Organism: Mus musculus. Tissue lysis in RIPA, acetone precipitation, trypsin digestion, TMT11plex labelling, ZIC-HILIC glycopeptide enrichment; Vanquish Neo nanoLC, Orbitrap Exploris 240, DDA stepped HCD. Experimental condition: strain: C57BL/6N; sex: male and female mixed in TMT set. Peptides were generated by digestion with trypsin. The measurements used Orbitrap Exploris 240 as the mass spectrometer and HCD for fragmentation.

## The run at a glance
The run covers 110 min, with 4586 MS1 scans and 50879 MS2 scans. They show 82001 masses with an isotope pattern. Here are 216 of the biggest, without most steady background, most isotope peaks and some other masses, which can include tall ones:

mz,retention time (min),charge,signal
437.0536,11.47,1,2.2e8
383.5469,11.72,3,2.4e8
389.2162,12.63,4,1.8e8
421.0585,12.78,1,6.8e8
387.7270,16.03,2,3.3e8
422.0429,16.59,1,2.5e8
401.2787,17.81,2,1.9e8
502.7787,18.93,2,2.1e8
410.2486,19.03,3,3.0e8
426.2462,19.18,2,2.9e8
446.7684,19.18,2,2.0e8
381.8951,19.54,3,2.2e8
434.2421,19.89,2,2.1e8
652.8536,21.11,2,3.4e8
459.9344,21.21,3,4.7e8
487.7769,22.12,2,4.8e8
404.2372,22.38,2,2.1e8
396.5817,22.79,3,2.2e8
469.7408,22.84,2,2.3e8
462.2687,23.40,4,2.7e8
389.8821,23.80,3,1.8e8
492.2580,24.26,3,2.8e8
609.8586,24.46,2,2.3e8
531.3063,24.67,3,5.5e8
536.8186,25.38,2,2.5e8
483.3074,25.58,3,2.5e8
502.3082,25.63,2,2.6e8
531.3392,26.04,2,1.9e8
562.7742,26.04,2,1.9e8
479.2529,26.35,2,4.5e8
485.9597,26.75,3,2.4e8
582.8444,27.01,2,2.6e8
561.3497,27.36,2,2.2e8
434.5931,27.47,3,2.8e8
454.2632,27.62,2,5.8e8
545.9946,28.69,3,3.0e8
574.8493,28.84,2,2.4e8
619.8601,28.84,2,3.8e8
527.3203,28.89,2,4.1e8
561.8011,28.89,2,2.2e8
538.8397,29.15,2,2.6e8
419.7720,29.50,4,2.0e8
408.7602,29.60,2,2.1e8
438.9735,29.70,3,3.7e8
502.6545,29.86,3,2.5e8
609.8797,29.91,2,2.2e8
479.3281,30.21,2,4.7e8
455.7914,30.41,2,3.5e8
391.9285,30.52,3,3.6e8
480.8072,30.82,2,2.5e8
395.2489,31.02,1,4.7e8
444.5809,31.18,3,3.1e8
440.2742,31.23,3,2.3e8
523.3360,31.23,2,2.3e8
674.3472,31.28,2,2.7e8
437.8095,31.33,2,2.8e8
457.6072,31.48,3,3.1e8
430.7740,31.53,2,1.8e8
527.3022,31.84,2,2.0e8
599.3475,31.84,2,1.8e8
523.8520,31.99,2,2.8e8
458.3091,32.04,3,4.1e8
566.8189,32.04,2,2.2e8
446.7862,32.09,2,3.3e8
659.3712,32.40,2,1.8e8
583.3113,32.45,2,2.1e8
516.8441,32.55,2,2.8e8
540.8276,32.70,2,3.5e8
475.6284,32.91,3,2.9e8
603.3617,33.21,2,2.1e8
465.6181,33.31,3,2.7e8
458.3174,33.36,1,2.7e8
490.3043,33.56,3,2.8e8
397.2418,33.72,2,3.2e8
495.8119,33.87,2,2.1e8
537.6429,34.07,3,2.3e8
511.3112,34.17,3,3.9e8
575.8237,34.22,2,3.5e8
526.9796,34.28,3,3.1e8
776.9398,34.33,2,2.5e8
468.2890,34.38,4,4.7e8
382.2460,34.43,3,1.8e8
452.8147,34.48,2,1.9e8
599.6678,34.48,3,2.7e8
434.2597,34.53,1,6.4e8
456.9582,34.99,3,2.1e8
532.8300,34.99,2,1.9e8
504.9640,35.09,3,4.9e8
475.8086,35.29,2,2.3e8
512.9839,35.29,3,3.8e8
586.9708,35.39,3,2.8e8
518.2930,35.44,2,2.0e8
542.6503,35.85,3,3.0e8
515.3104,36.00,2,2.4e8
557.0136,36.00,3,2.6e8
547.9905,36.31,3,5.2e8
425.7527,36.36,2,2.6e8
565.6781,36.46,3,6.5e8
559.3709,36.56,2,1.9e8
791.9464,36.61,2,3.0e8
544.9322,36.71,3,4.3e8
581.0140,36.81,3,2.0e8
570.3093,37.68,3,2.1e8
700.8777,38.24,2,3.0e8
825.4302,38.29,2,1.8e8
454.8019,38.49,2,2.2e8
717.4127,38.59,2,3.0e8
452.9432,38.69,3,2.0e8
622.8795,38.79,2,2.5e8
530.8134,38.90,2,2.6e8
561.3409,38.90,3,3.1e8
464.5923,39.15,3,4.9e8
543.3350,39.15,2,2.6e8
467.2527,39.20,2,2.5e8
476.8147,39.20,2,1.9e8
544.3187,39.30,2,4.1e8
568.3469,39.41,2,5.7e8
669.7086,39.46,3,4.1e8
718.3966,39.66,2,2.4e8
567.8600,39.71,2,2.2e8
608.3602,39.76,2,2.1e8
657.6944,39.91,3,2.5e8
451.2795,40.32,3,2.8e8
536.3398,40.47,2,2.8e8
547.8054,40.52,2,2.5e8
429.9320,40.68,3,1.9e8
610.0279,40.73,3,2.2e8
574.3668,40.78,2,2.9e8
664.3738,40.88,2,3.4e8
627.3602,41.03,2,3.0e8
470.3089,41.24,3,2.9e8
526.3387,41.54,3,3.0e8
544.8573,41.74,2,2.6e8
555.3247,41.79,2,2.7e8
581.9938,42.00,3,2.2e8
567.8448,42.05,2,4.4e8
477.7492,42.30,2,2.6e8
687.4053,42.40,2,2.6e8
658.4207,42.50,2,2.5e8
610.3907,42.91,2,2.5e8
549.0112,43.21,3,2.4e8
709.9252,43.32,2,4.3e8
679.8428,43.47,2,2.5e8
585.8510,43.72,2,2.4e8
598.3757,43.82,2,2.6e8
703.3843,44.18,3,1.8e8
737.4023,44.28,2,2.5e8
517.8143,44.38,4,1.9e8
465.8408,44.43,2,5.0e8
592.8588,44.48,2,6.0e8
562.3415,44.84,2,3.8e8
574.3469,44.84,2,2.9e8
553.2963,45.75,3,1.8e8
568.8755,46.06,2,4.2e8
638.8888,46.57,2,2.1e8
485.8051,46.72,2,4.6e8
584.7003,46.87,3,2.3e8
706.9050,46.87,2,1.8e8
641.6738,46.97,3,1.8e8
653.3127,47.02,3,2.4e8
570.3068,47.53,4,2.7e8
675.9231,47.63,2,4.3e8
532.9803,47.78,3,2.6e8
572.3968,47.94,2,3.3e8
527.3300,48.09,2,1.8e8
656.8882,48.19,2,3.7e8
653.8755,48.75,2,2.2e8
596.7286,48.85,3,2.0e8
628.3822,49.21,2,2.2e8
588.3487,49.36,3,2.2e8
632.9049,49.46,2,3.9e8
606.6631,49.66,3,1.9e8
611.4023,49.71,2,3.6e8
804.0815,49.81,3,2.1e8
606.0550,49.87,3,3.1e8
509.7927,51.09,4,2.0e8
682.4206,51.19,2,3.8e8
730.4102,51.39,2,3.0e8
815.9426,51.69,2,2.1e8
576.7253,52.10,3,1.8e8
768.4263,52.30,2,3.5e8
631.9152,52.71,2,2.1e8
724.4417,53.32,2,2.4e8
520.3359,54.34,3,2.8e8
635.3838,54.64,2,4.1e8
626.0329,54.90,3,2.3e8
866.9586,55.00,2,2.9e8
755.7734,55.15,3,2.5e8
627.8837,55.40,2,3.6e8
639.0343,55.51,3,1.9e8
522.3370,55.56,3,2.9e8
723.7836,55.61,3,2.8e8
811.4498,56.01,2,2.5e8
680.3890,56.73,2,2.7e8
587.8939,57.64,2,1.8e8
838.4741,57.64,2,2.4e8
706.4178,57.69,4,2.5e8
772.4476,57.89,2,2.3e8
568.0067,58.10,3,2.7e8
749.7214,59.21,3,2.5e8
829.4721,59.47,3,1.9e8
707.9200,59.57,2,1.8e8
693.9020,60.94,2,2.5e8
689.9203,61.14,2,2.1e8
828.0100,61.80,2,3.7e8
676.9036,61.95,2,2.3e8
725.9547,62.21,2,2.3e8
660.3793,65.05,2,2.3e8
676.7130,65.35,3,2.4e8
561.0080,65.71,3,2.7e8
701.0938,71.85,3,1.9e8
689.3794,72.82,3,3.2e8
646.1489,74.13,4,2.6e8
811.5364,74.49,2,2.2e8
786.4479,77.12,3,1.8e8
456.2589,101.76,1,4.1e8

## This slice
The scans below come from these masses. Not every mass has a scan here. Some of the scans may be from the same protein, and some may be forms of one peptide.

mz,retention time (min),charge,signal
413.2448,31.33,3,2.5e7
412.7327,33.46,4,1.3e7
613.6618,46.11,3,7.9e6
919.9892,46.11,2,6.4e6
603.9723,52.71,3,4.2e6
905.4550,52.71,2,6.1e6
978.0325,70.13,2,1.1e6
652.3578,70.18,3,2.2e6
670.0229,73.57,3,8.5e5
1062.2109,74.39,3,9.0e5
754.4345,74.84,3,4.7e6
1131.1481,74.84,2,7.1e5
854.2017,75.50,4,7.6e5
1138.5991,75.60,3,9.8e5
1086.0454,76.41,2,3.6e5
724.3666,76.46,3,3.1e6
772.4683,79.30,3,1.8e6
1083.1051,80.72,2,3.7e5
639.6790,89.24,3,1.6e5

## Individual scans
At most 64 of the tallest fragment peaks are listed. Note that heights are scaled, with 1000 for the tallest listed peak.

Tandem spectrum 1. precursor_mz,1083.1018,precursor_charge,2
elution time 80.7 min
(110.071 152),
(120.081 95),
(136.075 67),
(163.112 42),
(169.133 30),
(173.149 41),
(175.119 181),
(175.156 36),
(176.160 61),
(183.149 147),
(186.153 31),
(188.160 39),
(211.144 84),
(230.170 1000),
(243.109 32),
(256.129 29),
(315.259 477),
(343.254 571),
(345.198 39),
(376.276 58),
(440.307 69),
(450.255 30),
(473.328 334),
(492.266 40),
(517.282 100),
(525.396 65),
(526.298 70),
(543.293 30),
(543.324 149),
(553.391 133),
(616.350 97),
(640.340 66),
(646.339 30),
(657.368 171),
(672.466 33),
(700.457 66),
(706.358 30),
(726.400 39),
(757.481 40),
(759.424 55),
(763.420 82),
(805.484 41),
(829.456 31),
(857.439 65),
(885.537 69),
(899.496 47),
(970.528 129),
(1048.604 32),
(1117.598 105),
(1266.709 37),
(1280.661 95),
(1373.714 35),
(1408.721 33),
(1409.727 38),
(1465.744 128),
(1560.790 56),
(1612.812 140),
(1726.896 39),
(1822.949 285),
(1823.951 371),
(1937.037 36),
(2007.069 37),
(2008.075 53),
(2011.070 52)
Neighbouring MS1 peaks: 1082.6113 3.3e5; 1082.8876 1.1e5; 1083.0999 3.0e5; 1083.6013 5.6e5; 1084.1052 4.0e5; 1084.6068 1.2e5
Ions assigned:
230.170  whole tag
343.254  b1+
315.259  a1+
1823.951  y16+ 13C
1822.949  y16+
175.119  y1+
657.368  y6+
543.324  y5+
183.149  int. PI-CO
1612.812  y14+
553.391  b3+
970.528  y9+
1465.744  y13+
1117.598  y10+
120.081  imm F
1280.661  y11+
211.144  int. PI
526.298  y5-NH3+
885.537  b6+
440.307  b2+
136.075  imm Y
640.340  y6-NH3+
700.457  b4+
525.396  a3+
899.496  y8+
757.481  b5+
1409.727  y12+ 13C
1266.709  b9+
1408.721  y12+
672.466  a4+
1048.604  b7+
543.293  int. PIFGQ
706.358  int. PIFGQY
450.255  y8++
256.129  int. PGT
Best match: (tmt)-LPIFGQYFALENPGTIR - very high

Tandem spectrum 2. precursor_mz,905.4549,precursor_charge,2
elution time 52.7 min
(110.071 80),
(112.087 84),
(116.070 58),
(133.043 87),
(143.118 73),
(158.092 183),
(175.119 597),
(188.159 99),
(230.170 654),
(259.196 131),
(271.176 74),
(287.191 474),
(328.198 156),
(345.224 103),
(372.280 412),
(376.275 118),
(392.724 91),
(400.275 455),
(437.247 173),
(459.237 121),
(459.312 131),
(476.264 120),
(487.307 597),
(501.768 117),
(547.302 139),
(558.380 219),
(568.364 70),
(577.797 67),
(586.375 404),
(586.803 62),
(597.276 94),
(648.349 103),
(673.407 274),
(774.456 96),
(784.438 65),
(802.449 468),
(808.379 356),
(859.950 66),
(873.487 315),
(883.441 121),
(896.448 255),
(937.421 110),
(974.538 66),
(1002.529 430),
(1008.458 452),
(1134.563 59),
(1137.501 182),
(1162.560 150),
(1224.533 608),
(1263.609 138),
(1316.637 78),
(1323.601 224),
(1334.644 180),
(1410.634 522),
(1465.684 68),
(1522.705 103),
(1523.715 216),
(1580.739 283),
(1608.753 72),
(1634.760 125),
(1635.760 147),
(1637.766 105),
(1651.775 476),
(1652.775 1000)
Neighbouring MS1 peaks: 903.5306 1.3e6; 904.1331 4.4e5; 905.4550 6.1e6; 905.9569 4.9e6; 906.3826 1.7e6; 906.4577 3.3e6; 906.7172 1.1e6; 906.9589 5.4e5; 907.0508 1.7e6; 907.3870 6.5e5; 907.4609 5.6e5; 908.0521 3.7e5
Ions assigned:
230.170  whole tag
1224.533  y11+
175.119  y1+
487.307  b3+
1410.634  y13+
287.191  b1+
802.449  b6+
400.275  b2+
1008.458  y9+
1002.529  b8+
372.280  a2+
586.375  b4+
808.379  y7+
873.487  b7+
673.407  b5+
896.448  parent-H2O++
1323.601  y12+
558.380  a4+
1523.715  y14+
158.092  y1-NH3+
1137.501  y10+
1334.644  b11+
328.198  y3-NH3+
1162.560  b9+
547.302  y5+
1263.609  b10+
459.312  a3+
259.196  a1+
459.237  y4-NH3+
476.264  y4+
937.421  y8+
345.224  y3+
1522.705  b13+
648.349  y6+
774.456  a6+
133.043  imm C(cam)
112.087  imm R-NH3
1316.637  b11-H2O+
271.176  y2-NH3+
568.364  b4-H2O+
1465.684  b12+
974.538  a8+
784.438  b6-H2O+
1134.563  a9+
Best match: (tmt)-GLSVSEAEC(cam)TAMGLR - very high

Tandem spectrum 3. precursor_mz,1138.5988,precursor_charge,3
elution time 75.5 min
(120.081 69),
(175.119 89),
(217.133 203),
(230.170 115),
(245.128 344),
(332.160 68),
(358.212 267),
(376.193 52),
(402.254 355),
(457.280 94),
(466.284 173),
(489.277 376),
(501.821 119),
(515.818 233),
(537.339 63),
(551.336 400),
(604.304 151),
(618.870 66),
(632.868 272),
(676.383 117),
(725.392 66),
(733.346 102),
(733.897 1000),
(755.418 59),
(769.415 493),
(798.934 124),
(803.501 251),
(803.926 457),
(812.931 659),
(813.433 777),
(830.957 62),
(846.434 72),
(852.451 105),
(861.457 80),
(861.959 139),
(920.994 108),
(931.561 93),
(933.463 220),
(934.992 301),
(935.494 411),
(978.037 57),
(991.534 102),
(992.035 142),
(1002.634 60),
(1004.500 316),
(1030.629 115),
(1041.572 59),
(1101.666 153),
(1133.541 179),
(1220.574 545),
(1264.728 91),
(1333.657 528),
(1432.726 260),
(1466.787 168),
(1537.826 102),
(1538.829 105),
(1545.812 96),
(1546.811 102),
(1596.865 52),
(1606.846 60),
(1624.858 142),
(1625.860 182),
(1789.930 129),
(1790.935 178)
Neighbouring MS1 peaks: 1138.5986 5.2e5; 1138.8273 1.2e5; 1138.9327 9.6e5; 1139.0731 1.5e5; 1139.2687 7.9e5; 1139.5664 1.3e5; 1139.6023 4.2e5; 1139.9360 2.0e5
Ions assigned:
733.897  b9++
813.433  b11++ 13C
812.931  b11++
1220.574  y11+
1333.657  y12+
769.415  b10++
803.926  b11-H2O++
935.494  b13++ 13C
551.336  b6++
489.277  y4+
402.254  b3++
245.128  int. PF
1004.500  y9+
934.992  b13++
632.868  b7++
358.212  int. PFL
1432.726  y13+
803.501  b3+
515.818  b5++
933.463  y8+
217.133  int. PF-CO
1625.860  b11+ 13C
1133.541  y10+
1790.935  y16+ 13C
466.284  b4++
1466.787  b9+
1101.666  b6+
604.304  y5+
992.035  b14++ 13C
1624.858  b11+
861.959  b12++ 13C
1789.930  y16+
676.383  b8++
1030.629  b5+
230.170  whole tag
1538.829  b10+ 13C
852.451  b12-H2O++
1546.811  y14+ 13C
733.346  y6+
1537.826  b10+
991.534  b14++
1545.812  y14+
457.280  b4-H2O++
931.561  b4+
1264.728  b7+
175.119  y1+
861.457  b12++
846.434  y7+
120.081  imm F
332.160  int. SPF
1002.634  a5+
1606.846  b11-H2O+
376.193  y3+
1596.865  a11+
Best match: (tmt)-TK(tmt)DQVAYSDASPFLVLSEASLEDLNSR - very high

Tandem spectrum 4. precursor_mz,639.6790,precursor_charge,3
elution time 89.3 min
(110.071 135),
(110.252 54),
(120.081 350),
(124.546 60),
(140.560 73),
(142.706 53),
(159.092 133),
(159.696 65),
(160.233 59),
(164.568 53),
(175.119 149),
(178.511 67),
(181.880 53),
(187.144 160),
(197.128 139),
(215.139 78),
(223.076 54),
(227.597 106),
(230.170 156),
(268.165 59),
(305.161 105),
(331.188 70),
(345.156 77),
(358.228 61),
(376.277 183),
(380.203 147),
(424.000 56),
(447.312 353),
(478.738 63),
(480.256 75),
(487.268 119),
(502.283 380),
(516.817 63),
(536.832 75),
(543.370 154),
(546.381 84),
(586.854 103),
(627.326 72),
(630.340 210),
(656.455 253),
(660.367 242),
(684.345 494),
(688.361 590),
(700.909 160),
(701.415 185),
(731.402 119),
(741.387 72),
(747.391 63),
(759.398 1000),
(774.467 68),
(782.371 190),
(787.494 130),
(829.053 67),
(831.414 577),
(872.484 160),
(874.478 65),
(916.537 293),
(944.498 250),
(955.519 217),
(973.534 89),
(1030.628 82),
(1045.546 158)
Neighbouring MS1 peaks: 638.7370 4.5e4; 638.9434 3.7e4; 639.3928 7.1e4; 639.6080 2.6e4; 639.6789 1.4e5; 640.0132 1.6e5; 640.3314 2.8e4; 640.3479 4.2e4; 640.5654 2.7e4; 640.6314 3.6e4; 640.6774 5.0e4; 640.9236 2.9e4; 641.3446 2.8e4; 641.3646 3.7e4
Ions assigned:
759.398  b6+
688.361  b5+
831.414  y7+
684.345  y6+
502.283  b4+
120.081  imm F
944.498  y8+
660.367  a5+
955.519  b8-H2O+
187.144  int. LT-CO
872.484  b7+
1045.546  y9+
230.170  whole tag
175.119  y1+
197.128  int. LT-H2O
159.092  imm W
731.402  a6+
305.161  y2-NH3+
973.534  b8+
215.139  int. LT
345.156  int. SWA
480.256  y4+
627.326  y5+
741.387  b6-H2O+
358.228  b2+
Best match: (tmt)-GAGSWALTLFGFSAFR - very high
Apparently also in the isolation window: (tmt)-TVLIMELINNVAK(tmt) (3+, m/z 639.39): y1+ 376.277, y2+ 447.312, b3+ 543.370, y3+ 546.381, b4+ 656.455, y5+ 774.467, b5+ 787.494, b6+ 916.537

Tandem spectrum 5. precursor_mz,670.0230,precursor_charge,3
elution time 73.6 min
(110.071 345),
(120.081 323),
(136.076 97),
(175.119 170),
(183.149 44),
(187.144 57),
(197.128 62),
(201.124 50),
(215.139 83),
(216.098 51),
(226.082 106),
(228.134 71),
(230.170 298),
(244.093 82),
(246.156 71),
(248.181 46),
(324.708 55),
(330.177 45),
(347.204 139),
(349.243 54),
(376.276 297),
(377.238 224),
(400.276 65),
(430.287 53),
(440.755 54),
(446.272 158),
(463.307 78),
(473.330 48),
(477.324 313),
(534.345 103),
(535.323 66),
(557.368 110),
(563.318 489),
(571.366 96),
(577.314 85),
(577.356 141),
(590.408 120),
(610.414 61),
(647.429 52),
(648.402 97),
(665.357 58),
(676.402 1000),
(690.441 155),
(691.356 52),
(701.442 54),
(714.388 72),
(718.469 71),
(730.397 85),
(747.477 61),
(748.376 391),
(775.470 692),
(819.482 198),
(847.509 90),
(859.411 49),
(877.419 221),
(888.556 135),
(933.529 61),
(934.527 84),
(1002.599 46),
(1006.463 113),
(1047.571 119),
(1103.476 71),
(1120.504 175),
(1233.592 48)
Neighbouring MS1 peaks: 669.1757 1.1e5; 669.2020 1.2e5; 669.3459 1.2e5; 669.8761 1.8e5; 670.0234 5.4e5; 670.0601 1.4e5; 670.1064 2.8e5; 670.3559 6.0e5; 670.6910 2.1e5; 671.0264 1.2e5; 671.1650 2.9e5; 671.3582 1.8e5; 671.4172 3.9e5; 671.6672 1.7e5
Ions assigned:
676.402  b3+
775.470  b4+
563.318  b2+
748.376  y7+
120.081  imm F
230.170  whole tag
377.238  b1+
877.419  y8+
1120.504  y10+
175.119  y1+
446.272  y4+
347.204  y3+
888.556  b5+
1006.463  y9+
226.082  int. NE-H2O
648.402  a3+
577.314  y5+
244.093  int. NE
246.156  y2+
228.134  int. IN
1103.476  y10-NH3+
535.323  a2+
747.477  a4+
349.243  a1+
691.356  y6+
216.098  int. NE-CO
201.124  int. VT
859.411  y8-H2O+
1233.592  y11+
1002.599  b6+
330.177  y3-NH3+
Best match: (tmt)-FWLVINEEGNMVTAR - very high

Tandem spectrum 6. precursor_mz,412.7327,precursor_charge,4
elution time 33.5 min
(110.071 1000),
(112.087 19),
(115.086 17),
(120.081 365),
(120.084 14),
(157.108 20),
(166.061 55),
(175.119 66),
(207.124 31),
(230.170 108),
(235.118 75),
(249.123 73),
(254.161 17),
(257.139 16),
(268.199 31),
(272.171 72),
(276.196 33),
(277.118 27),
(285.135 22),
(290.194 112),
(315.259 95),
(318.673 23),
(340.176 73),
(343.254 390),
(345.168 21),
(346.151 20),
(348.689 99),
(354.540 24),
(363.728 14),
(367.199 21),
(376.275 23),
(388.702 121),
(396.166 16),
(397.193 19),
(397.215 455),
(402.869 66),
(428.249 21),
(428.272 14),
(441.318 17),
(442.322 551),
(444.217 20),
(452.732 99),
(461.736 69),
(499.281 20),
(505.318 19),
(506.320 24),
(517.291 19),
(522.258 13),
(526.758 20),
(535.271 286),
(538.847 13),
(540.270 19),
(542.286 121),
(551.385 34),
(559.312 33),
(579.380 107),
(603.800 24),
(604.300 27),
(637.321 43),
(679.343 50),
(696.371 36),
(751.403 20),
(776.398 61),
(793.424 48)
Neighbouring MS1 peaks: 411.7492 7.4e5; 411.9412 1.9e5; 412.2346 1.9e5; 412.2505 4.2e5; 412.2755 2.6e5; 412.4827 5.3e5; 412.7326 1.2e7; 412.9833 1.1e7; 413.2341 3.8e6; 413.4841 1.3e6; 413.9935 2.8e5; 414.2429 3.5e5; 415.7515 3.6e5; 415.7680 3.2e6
Ions assigned:
110.071  imm H
442.322  b2+
397.215  y6++
343.254  b1+
120.081  imm F
535.271  y8++
542.286  y4-NH3+
388.702  y6-NH3++
290.194  b3++
230.170  whole tag
579.380  b3+
452.732  y7-H2O++
348.689  y5++
315.259  a1+
235.118  int. PH
249.123  int. FE-CO
340.176  y5-NH3++
272.171  y2+
461.736  y7++
402.869  y9+++
175.119  y1+
776.398  y6-NH3+
679.343  y5-NH3+
793.424  y6+
696.371  y5+
551.385  a3+
559.312  y4+
207.124  int. PH-CO
277.118  int. FE
604.300  y9++ 13C
603.800  y9++
285.135  int. HF
428.249  b5++
526.758  y8-NH3++
157.108  y1-H2O+
112.087  imm R-NH3
254.161  y2-H2O+
257.139  int. HF-CO
363.728  b4++
428.272  y3+
522.258  int. PHMR
Best match: (tmt)-LVHFEPHMRPR - very high

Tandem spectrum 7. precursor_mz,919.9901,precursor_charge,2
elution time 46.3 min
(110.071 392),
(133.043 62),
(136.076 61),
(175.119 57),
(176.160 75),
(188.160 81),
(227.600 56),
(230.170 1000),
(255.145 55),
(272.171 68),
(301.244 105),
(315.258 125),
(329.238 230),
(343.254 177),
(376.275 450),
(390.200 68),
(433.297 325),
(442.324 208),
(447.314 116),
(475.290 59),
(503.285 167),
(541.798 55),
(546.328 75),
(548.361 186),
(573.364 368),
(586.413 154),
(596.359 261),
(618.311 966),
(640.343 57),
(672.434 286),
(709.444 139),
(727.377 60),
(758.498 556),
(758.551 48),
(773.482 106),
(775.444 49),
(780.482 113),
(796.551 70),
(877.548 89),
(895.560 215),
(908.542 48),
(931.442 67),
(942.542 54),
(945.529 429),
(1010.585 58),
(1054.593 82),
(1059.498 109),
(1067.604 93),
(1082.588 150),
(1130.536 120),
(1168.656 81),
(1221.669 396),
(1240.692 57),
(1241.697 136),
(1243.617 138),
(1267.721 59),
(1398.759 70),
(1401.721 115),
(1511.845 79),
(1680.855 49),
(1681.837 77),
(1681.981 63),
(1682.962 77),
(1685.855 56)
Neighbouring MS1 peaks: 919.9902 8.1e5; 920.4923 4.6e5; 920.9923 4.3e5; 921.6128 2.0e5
Ions assigned:
230.170  whole tag
618.311  b3+
376.275  y1+
1221.669  y9+
433.297  y2+
596.359  y3+
343.254  b1+
503.285  b2+
709.444  y4+
1243.617  b9+
315.258  a1+
1130.536  b8+
780.482  y5+
1059.498  b7+
931.442  b6+
133.043  imm C(cam)
136.076  imm Y
475.290  a2+
908.542  y6+
Best match: (tmt)-LC(cam)DPSEQALYGK(tmt) - very high

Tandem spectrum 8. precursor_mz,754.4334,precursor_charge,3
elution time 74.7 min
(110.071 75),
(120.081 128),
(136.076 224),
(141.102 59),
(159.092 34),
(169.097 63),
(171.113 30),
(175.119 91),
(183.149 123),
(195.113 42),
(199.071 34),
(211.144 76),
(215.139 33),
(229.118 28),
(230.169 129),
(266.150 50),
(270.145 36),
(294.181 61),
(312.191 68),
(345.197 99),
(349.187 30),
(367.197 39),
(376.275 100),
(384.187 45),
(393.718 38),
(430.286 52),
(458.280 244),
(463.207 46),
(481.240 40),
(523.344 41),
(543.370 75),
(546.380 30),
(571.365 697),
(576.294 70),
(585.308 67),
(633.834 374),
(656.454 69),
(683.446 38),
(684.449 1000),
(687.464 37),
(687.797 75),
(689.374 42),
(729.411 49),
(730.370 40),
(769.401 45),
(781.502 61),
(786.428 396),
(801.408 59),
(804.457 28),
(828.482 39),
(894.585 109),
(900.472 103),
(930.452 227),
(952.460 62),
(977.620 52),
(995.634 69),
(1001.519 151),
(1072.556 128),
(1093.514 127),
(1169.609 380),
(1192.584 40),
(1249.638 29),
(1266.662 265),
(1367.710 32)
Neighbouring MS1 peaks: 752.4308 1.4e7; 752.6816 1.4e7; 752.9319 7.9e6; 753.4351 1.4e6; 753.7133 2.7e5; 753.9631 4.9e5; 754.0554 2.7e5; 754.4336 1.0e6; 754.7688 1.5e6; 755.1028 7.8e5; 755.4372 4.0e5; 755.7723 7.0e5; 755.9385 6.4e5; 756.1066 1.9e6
Ions assigned:
684.449  b4+
571.365  b3+
786.428  y6+
1169.609  y10+
633.834  y11++
1266.662  y11+
458.280  b2+
1001.519  y8+
230.169  whole tag
1072.556  y9+
183.149  int. LP-CO
894.585  b6+
900.472  y7+
345.197  b1+
175.119  y1+
211.144  int. LP
543.370  a3+
576.294  y4+
995.634  b7+
656.454  a4+
312.191  int. PIT
585.308  y10++
169.097  int. PA
781.502  b5+
294.181  int. PIT-H2O
141.102  int. PA-CO
430.286  a2+
977.620  b7-H2O+
266.150  int. PPA
463.207  y3+
769.401  y6-NH3+
384.187  int. PATN
195.113  int. PP
689.374  y5+
481.240  int. PPATN
367.197  int. TPPA
393.718  y6++
270.145  int. PAT
215.139  int. IT
1367.710  y12+
1249.638  y11-NH3+
Best match: (tmt)-DLLLPITPPATNPLLQC(cam)R - very high

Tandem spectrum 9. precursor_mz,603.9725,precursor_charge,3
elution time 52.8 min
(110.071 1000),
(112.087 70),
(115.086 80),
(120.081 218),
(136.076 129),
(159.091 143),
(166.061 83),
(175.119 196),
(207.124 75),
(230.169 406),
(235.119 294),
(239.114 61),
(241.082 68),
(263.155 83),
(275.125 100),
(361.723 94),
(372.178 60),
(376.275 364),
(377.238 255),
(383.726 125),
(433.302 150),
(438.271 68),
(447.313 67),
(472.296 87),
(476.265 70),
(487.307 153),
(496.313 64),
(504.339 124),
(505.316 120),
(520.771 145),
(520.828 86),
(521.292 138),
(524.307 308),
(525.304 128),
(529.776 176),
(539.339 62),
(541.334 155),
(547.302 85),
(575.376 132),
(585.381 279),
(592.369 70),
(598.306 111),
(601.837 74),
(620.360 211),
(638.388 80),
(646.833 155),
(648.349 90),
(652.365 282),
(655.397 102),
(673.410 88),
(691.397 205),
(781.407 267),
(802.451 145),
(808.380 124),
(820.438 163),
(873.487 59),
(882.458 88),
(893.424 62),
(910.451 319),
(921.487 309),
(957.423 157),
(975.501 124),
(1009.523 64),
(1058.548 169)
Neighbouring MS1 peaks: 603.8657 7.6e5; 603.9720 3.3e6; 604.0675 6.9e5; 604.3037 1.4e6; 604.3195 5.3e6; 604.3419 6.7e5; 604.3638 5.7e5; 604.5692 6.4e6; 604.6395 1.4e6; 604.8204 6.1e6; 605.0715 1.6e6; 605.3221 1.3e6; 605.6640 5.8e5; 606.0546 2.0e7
The same neutral mass as scan 2, in a different charge state and at about the same time. Recurring here: that scan's b5+, b6+, b7+, y1+, y4+, y5+, y6+ and y7+.
Ions assigned:
230.169  whole tag
175.119  y1+
487.307  b3+
802.451  b6+
808.380  y7+
655.397  b5-H2O+
648.349  y6+
673.410  b5+
547.302  y5+
112.087  imm R-NH3
476.265  y4+
873.487  b7+
Best match: (tmt)-GLSVSEAEC(cam)TAMGLR - high
Apparently also in the isolation window: (tmt)-FFQEEVIPHHTEWEK(tmt) (4+, m/z 604.32): y1+ 376.275, y2+ 505.316, b2+ 524.307, b3+ 652.365, y3+ 691.397, b4+ 781.407, y4+ 820.438, b5+ 910.451, y5+ 921.487, b6+ 1009.523, y6+ 1058.548

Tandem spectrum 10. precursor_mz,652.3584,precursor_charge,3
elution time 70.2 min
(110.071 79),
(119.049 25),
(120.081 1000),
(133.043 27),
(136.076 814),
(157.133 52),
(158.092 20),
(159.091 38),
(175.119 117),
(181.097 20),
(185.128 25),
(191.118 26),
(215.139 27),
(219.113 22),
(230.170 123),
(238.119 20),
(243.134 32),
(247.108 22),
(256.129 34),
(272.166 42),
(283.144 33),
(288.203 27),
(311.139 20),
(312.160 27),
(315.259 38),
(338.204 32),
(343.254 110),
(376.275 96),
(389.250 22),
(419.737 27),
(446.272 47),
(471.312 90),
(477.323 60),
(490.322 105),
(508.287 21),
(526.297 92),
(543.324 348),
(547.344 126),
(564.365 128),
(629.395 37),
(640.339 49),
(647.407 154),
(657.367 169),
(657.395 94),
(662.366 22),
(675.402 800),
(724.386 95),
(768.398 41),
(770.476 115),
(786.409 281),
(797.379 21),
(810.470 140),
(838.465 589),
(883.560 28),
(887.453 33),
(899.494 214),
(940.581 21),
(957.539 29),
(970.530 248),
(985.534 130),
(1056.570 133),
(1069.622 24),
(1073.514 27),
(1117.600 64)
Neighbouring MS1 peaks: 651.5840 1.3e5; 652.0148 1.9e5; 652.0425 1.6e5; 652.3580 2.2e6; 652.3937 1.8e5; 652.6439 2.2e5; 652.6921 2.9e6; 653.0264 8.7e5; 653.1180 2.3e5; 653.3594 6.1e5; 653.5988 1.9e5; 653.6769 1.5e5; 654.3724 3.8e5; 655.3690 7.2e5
Against scan 1, this peptide measures about 210.14 Da lighter. Recurring here: that scan's b1+, y1+, y5+, y6+, y8+, y9+ and y10+. Moved by the same mass: scan 1's b4+ to 490.322 (b2+ here), b5+ to 547.344 (b3+ here), b6+ to 675.402 (b4+ here), b7+ to 838.465 (b5+ here), b9+ to 1056.570 (b7+ here).
Ions assigned:
120.081  imm F
136.076  imm Y
675.402  b4+
838.465  b5+
543.324  y5+
786.409  y7+
970.530  y9+
899.494  y8+
657.367  y6+
647.407  a4+
810.470  a5+
1056.570  b7+
985.534  b6+
547.344  b3+
230.170  whole tag
175.119  y1+
343.254  b1+
490.322  b2+
657.395  b4-H2O+
526.297  y5-NH3+
1117.600  y10+
157.133  int. AL-CO
640.339  y6-NH3+
446.272  y4+
272.166  y5++
768.398  y7-H2O+
315.259  a1+
256.129  int. PGT
283.144  int. YF-CO
243.134  int. LE
957.539  a6+
215.139  int. TI
288.203  y2+
191.118  int. FA-CO
185.128  int. AL
389.250  y3+
219.113  int. FA
238.119  int. PGT-H2O
311.139  int. YF
158.092  y1-NH3+
Best match: (tmt)-IFGQYFALENPGTIR - very high

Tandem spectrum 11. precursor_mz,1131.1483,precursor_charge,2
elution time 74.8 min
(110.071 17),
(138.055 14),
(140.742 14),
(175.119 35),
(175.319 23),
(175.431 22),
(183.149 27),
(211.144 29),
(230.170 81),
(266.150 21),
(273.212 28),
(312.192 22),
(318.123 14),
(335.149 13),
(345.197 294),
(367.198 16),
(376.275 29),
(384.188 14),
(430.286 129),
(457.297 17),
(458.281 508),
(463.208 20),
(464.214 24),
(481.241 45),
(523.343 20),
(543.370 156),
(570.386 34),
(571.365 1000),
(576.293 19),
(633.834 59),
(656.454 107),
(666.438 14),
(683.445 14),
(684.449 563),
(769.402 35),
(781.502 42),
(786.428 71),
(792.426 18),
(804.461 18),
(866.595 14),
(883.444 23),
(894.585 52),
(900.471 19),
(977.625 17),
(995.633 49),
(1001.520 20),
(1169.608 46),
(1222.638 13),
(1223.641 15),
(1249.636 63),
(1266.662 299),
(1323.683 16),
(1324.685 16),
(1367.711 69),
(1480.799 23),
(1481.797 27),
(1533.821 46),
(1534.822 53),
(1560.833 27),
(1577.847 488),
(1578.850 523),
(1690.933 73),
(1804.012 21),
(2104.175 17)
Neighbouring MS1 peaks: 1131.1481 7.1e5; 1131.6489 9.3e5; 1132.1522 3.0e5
The same neutral mass as scan 8, at another charge and at about the same time. The peaks in common include that scan's y4+, y6+, y7+, y8+, y10+, y11+, y11++ and y12+.
Ions assigned:
571.365  b3+
684.449  b4+
1578.850  y14+ 13C
458.281  b2+
1577.847  y14+
1266.662  y11+
345.197  b1+
543.370  a3+
430.286  a2+
656.454  a4+
230.170  whole tag
1690.933  y15+
786.428  y6+
1367.711  y12+
1249.636  y11-NH3+
633.834  y11++
894.585  b6+
995.633  b7+
1169.608  y10+
481.241  int. PPATN
781.502  b5+
175.119  y1+
769.402  y6-NH3+
211.144  int. LP
183.149  int. LP-CO
1560.833  y14-NH3+
1481.797  y13+ 13C
1480.799  y13+
883.444  y7-NH3+
312.192  int. PIT
1804.012  y16+
266.150  int. PPA
1001.520  y8+
463.208  y3+
576.293  y4+
900.471  y7+
977.625  b7-H2O+
367.198  int. TPPA
384.188  int. PATN
866.595  a6+
318.123  y2-NH3+
666.438  b4-H2O+
335.149  y2+
Best match: (tmt)-DLLLPITPPATNPLLQC(cam)R - very high

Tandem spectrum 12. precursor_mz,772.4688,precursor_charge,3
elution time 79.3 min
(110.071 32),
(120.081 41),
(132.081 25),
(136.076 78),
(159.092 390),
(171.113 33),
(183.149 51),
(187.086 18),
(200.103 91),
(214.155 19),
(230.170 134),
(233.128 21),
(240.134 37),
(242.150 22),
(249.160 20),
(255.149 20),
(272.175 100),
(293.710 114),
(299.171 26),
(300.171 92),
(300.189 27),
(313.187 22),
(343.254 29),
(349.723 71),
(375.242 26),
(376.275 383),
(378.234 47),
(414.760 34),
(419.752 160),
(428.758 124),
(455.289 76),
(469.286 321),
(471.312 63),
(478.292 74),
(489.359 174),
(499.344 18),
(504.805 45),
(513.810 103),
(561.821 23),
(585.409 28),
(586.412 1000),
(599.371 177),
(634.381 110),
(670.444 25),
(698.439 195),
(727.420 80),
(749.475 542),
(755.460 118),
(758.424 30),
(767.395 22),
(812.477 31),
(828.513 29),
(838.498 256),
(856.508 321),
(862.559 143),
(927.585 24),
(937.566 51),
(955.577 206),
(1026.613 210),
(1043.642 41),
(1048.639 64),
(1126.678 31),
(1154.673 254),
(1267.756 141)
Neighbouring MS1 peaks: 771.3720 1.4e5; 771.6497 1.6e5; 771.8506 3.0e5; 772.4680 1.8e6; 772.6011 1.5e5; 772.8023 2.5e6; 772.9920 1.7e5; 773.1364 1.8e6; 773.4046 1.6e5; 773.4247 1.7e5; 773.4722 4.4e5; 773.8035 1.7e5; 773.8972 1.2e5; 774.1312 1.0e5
Ions assigned:
586.412  y3+
749.475  y4+
159.092  imm W
376.275  y1+
856.508  b6+
838.498  b6-H2O+
1154.673  b9+
1026.613  b8+
955.577  b7+
698.439  b4+
599.371  b3+
489.359  y2+
862.559  y5+
1267.756  b10+
230.170  whole tag
755.460  b5+
293.710  y3++
272.175  int. LW-CO
300.171  int. LW
200.103  int. AQ
136.076  imm Y
1048.639  y6+
471.312  b2+
937.566  b7-H2O+
171.113  int. VA
1126.678  a9+
828.513  a6+
343.254  b1+
299.171  int. VAQ
375.242  y4++
670.444  a4+
927.585  a7+
313.187  int. AQL
242.150  int. QL
214.155  int. QL-CO
Best match: (tmt)-LQQVGTVAQLWIYPIK(tmt) - very high

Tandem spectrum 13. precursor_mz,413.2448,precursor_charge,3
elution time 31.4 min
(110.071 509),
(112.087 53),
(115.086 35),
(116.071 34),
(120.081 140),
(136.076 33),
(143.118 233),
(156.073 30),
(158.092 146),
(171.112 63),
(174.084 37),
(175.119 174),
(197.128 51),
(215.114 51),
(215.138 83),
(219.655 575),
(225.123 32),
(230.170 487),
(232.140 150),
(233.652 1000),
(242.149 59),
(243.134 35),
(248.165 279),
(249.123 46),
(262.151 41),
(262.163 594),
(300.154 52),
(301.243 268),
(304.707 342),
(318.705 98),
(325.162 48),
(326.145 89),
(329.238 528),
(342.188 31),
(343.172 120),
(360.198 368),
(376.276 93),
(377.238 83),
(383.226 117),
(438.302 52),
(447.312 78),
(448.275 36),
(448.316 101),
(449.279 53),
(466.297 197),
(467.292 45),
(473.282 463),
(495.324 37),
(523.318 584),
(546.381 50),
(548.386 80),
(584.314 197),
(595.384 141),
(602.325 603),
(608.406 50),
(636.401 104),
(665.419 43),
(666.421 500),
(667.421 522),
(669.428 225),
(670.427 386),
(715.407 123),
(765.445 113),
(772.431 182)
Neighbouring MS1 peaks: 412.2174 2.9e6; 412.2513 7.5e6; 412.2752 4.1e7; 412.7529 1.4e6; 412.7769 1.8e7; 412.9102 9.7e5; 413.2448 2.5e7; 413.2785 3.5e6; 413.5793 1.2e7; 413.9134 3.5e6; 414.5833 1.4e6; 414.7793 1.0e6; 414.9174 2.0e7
Ions assigned:
233.652  b2++
602.325  y5+
262.163  b3++
523.318  b3+
329.238  b1+
110.071  imm H
230.170  whole tag
473.282  y4+
360.198  y3+
301.243  a1+
143.118  int. GL-CO
584.314  y5-H2O+
466.297  b2+
772.431  y7+
175.119  y1+
232.140  y2+
158.092  y1-NH3+
715.407  y6+
343.172  y3-NH3+
383.226  b5++
765.445  b5+
636.401  b4+
318.705  b4++
215.138  int. LE-CO
171.112  int. GL
242.149  int. IQ
112.087  imm R-NH3
438.302  a2+
300.154  int. GLE
215.114  y2-NH3+
608.406  a4+
495.324  a3+
243.134  int. LE
225.123  int. LE-H2O
342.188  y3-H2O+
Best match: (tmt)-VHGLEIQGR - very high

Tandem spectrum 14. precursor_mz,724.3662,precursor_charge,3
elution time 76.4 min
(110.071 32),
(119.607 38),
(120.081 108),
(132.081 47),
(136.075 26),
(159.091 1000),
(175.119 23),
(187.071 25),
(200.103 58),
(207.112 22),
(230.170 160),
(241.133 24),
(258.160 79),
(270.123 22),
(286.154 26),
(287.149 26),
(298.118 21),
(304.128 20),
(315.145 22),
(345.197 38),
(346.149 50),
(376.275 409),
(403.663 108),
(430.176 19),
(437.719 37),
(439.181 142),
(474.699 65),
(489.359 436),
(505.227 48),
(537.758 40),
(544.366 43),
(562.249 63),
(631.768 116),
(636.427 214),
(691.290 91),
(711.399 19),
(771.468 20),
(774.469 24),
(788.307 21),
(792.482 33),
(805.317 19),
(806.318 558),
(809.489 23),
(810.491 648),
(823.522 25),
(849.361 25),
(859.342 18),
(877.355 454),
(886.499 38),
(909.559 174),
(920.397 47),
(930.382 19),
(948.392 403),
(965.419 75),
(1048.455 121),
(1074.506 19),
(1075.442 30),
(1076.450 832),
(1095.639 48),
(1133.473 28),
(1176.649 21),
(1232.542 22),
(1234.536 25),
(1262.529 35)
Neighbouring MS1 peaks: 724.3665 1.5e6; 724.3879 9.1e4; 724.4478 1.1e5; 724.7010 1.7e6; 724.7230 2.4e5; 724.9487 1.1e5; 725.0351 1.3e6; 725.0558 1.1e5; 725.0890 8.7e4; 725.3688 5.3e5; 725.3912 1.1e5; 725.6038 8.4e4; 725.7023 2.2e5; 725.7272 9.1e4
Ions assigned:
159.091  imm W
1076.450  b8+
810.491  y5+
806.318  b5+
877.355  b6+
489.359  y2+
376.275  y1+
948.392  b7+
636.427  y3+
909.559  y6+
230.170  whole tag
1048.455  a8+
120.081  imm F
691.290  b4+
258.160  int. WV-CO
562.249  b3+
200.103  int. AQ
1095.639  y7+
505.227  b2+
920.397  a7+
345.197  b1+
1262.529  b9+
792.482  y5-H2O+
287.149  int. QW-CO
286.154  int. WV
849.361  a6+
187.071  int. GE
1234.536  a9+
315.145  int. QW
788.307  b5-H2O+
930.382  b7-H2O+
859.342  b6-H2O+
Best match: (tmt)-DC(cam)GEDAAQWVSSFLK(tmt) - very high

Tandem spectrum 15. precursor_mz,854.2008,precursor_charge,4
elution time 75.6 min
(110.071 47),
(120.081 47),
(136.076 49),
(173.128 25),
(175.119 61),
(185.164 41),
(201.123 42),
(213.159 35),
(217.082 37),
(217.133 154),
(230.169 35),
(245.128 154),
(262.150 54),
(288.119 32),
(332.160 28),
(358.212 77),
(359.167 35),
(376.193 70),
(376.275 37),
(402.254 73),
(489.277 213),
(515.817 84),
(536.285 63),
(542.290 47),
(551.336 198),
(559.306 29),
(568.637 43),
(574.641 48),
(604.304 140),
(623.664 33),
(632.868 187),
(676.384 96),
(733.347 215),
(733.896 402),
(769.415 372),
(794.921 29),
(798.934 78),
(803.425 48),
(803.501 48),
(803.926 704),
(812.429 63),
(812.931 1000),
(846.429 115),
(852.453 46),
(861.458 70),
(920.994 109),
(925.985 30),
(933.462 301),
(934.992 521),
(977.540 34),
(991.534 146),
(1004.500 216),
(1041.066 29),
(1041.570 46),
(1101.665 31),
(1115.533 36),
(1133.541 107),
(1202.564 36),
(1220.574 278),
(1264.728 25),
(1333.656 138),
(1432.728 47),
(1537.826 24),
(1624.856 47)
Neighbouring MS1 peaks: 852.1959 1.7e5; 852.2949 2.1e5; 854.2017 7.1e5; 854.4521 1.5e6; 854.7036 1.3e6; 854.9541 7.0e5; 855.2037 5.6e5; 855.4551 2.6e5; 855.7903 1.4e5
The same neutral mass as scan 3, at another charge and at about the same time. The peaks in common include scan 3's y6+, y7+, y8+, y9+, y10+, y11+, y12+ and y13+.
Ions assigned:
812.931  b11++
803.926  b11-H2O++
934.992  b13++
733.896  b9++
769.415  b10++
933.462  y8+
1220.574  y11+
1004.500  y9+
733.347  y6+
489.277  y4+
551.336  b6++
632.868  b7++
217.133  int. PF-CO
245.128  int. PF
991.534  b14++
604.304  y5+
1333.656  y12+
846.429  y7+
1133.541  y10+
676.384  b8++
515.817  b5++
358.212  int. PFL
402.254  b3++
376.193  y3+
861.458  b12++
175.119  y1+
262.150  y2+
136.076  imm Y
803.501  b3+
1624.856  b11+
120.081  imm F
1432.728  y13+
852.453  b12-H2O++
1041.570  b15++ 13C
201.123  int. LS
185.164  int. LV-CO
217.082  int. SE
1115.533  y10-H2O+
1202.564  y11-H2O+
230.169  whole tag
359.167  y3-NH3+
213.159  int. LV
288.119  int. SEA
1101.665  b6+
925.985  b13-H2O++
1041.066  b15++
332.160  int. SPF
1264.728  b7+
173.128  int. LS-CO
1537.826  b10+
Best match: (tmt)-TK(tmt)DQVAYSDASPFLVLSEASLEDLNSR - very high

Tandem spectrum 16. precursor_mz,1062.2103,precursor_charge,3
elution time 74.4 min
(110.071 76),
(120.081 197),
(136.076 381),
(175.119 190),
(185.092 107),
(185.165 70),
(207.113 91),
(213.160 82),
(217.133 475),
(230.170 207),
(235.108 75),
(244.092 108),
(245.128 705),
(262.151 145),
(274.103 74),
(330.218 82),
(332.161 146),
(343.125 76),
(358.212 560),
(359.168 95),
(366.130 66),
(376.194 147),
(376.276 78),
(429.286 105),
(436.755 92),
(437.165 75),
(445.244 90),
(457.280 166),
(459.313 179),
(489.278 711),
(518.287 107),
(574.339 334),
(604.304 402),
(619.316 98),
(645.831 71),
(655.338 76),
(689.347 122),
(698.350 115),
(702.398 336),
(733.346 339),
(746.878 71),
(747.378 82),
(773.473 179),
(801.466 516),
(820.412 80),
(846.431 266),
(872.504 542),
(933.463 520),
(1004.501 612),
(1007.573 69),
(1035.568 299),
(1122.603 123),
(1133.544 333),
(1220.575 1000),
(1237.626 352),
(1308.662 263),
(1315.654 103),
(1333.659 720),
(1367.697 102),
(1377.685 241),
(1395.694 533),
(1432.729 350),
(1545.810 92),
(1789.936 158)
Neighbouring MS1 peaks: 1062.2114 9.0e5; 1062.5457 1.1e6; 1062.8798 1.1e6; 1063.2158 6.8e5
Compared with scan 15, the neutral mass is about 229.17 Da lighter. The peaks in common include scan 15's y6+, y7+, y8+, y9+, y10+, y11+, y12+ and y13+. Moved by the same mass, divided by the ion's charge: that scan's b3+ to 574.339, b6+ to 872.504, b6++ to 436.755, b7+ to 1035.568, b7++ to 518.287.
Ions assigned:
1220.575  y11+
1333.659  y12+
489.278  y4+
245.128  int. PF
1004.501  y9+
358.212  int. PFL
872.504  b6+
1395.694  b11+
933.463  y8+
801.466  b5+
217.133  int. PF-CO
604.304  y5+
136.076  imm Y
1237.626  b9+
1432.729  y13+
733.346  y6+
702.398  b4+
574.339  b3+
1133.544  y10+
1035.568  b7+
846.431  y7+
1308.662  b10+
1377.685  b11-H2O+
230.170  whole tag
120.081  imm F
175.119  y1+
459.313  b2+
773.473  a5+
457.280  int. PFLV
1789.936  y16+
376.194  y3+
332.161  int. SPF
262.151  y2+
1122.603  b8+
689.347  b11-H2O++
698.350  b11++
244.092  int. DQ
518.287  b7++
185.092  int. SP
1315.654  y12-H2O+
1367.697  a11+
619.316  b9++
359.168  y3-NH3+
1545.810  y14+
436.755  b6++
207.113  int. AY-CO
445.244  int. SPFL
213.160  int. LV
747.378  b12++ 13C
820.412  b13++
235.108  int. AY
437.165  int. AYSD
274.103  int. SDA
645.831  b10-H2O++
746.878  b12++
185.165  int. LV-CO
1007.573  a7+
366.130  int. YSD
Best match: TK(tmt)DQVAYSDASPFLVLSEASLEDLNSR - very high

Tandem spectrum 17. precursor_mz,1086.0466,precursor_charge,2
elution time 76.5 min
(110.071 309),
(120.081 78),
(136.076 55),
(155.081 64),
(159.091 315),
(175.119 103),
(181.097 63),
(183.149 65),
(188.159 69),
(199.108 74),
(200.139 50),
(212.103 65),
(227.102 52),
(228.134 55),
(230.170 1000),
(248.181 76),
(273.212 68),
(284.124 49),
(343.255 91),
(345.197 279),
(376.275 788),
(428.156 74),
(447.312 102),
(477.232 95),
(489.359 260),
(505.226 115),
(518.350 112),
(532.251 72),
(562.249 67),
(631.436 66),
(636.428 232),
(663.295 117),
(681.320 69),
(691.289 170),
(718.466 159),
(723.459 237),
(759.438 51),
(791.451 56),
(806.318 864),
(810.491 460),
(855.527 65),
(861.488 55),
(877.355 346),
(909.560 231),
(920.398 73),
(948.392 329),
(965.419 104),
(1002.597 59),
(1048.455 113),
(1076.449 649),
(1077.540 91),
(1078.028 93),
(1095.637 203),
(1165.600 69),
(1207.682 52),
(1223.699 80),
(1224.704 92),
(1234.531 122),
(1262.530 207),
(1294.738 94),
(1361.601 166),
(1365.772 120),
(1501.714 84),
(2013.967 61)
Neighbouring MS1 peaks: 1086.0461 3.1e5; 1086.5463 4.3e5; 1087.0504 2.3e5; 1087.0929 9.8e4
The same neutral mass as scan 14, in a different charge state and at about the same time. Recurring here: scan 14's b8+, b9+, y1+, y2+, y3+, y5+, y6+ and y7+.
Ions assigned:
230.170  whole tag
806.318  b5+
376.275  y1+
1076.449  b8+
810.491  y5+
877.355  b6+
948.392  b7+
159.091  imm W
345.197  b1+
489.359  y2+
723.459  y4+
636.428  y3+
909.560  y6+
1262.530  b9+
1095.637  y7+
691.289  b4+
1361.601  b10+
1234.531  a9+
1365.772  y10+
663.295  a4+
505.226  b2+
1048.455  a8+
477.232  a2+
1294.738  y9+
1224.704  y8+ 13C
1077.540  parent-NH3++
1223.699  y8+
120.081  imm F
920.398  a7+
562.249  b3+
Best match: (tmt)-DC(cam)GEDAAQWVSSFLK(tmt) - very high

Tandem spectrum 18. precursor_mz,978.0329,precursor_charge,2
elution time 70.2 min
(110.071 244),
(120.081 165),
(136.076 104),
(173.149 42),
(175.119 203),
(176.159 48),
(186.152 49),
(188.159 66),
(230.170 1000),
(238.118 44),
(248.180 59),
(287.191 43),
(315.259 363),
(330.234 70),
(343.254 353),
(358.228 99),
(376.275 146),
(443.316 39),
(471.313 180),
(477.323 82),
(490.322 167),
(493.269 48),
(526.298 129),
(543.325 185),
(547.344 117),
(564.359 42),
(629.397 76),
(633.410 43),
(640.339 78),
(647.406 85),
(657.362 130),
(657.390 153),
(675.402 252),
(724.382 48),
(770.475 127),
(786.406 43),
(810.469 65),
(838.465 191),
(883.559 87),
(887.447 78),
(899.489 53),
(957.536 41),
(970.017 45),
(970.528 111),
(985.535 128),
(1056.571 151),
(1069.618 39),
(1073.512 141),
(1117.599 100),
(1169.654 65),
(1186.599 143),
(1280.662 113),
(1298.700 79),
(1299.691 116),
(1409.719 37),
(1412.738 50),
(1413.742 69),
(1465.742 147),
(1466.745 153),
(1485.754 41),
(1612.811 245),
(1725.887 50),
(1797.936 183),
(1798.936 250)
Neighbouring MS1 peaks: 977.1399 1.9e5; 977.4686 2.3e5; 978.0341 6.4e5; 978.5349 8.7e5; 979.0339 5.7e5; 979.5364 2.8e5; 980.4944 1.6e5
The same neutral mass as scan 10, at another charge and at about the same time. Shared peaks include that scan's b7+, y1+, y5+, y6+, y7+, y8+, y9+ and y10+.
Ions assigned:
230.170  whole tag
315.259  a1+
343.254  b1+
675.402  b4+
1612.811  y14+
175.119  y1+
838.465  b5+
543.325  y5+
490.322  b2+
120.081  imm F
1466.745  y13+ 13C
657.390  b4-H2O+
1056.571  b7+
1465.742  y13+
657.362  y6+
526.298  y5-NH3+
985.535  b6+
547.344  b3+
1280.662  y11+
970.528  y9+
136.076  imm Y
1117.599  y10+
647.406  a4+
1298.700  b9+
640.339  y6-NH3+
1413.742  b10+ 13C
1169.654  b8+
810.469  a5+
899.489  y8+
1412.738  b10+
786.406  y7+
957.536  a6+
Best match: (tmt)-IFGQYFALENPGTIR - very high

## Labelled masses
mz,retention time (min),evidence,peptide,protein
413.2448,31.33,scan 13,(tmt)-VHGLEIQGR,Mtarc1
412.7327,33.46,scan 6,(tmt)-LVHFEPHMRPR,Mtarc1
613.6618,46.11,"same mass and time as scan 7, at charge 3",(tmt)-LC(cam)DPSEQALYGK(tmt),Mtarc1
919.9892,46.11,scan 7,(tmt)-LC(cam)DPSEQALYGK(tmt),Mtarc1
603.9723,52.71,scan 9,(tmt)-GLSVSEAEC(cam)TAMGLR,Mtarc1
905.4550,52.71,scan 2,(tmt)-GLSVSEAEC(cam)TAMGLR,Mtarc1
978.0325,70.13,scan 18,(tmt)-IFGQYFALENPGTIR,Mtarc1
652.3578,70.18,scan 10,(tmt)-IFGQYFALENPGTIR,Mtarc1
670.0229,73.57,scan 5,(tmt)-FWLVINEEGNMVTAR,Mtarc1
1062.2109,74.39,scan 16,TK(tmt)DQVAYSDASPFLVLSEASLEDLNSR,Mtarc1
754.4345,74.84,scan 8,(tmt)-DLLLPITPPATNPLLQC(cam)R,Mtarc1
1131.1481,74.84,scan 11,(tmt)-DLLLPITPPATNPLLQC(cam)R,Mtarc1
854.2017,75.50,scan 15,(tmt)-TK(tmt)DQVAYSDASPFLVLSEASLEDLNSR,Mtarc1
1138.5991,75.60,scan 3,(tmt)-TK(tmt)DQVAYSDASPFLVLSEASLEDLNSR,Mtarc1
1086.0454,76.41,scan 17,(tmt)-DC(cam)GEDAAQWVSSFLK(tmt),Mtarc1
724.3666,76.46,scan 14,(tmt)-DC(cam)GEDAAQWVSSFLK(tmt),Mtarc1
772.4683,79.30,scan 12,(tmt)-LQQVGTVAQLWIYPIK(tmt),Mtarc1
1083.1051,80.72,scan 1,(tmt)-LPIFGQYFALENPGTIR,Mtarc1
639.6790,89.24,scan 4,(tmt)-GAGSWALTLFGFSAFR,Mtarc1

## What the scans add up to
- Scans 1, 2, 3, 4, 5, 6, 7, 8, 9, 10, 11, 12, 13, 14, 15, 16, 17 and 18: 12 peptides of Mitochondrial amidoxime-reducing component 1 (Mtarc1, Q9CW42). These scans cover residues 2-17, 55-70, 74-88, 96-110, 136-177, 183-193, 204-230 and 302-330 of its 340 residues.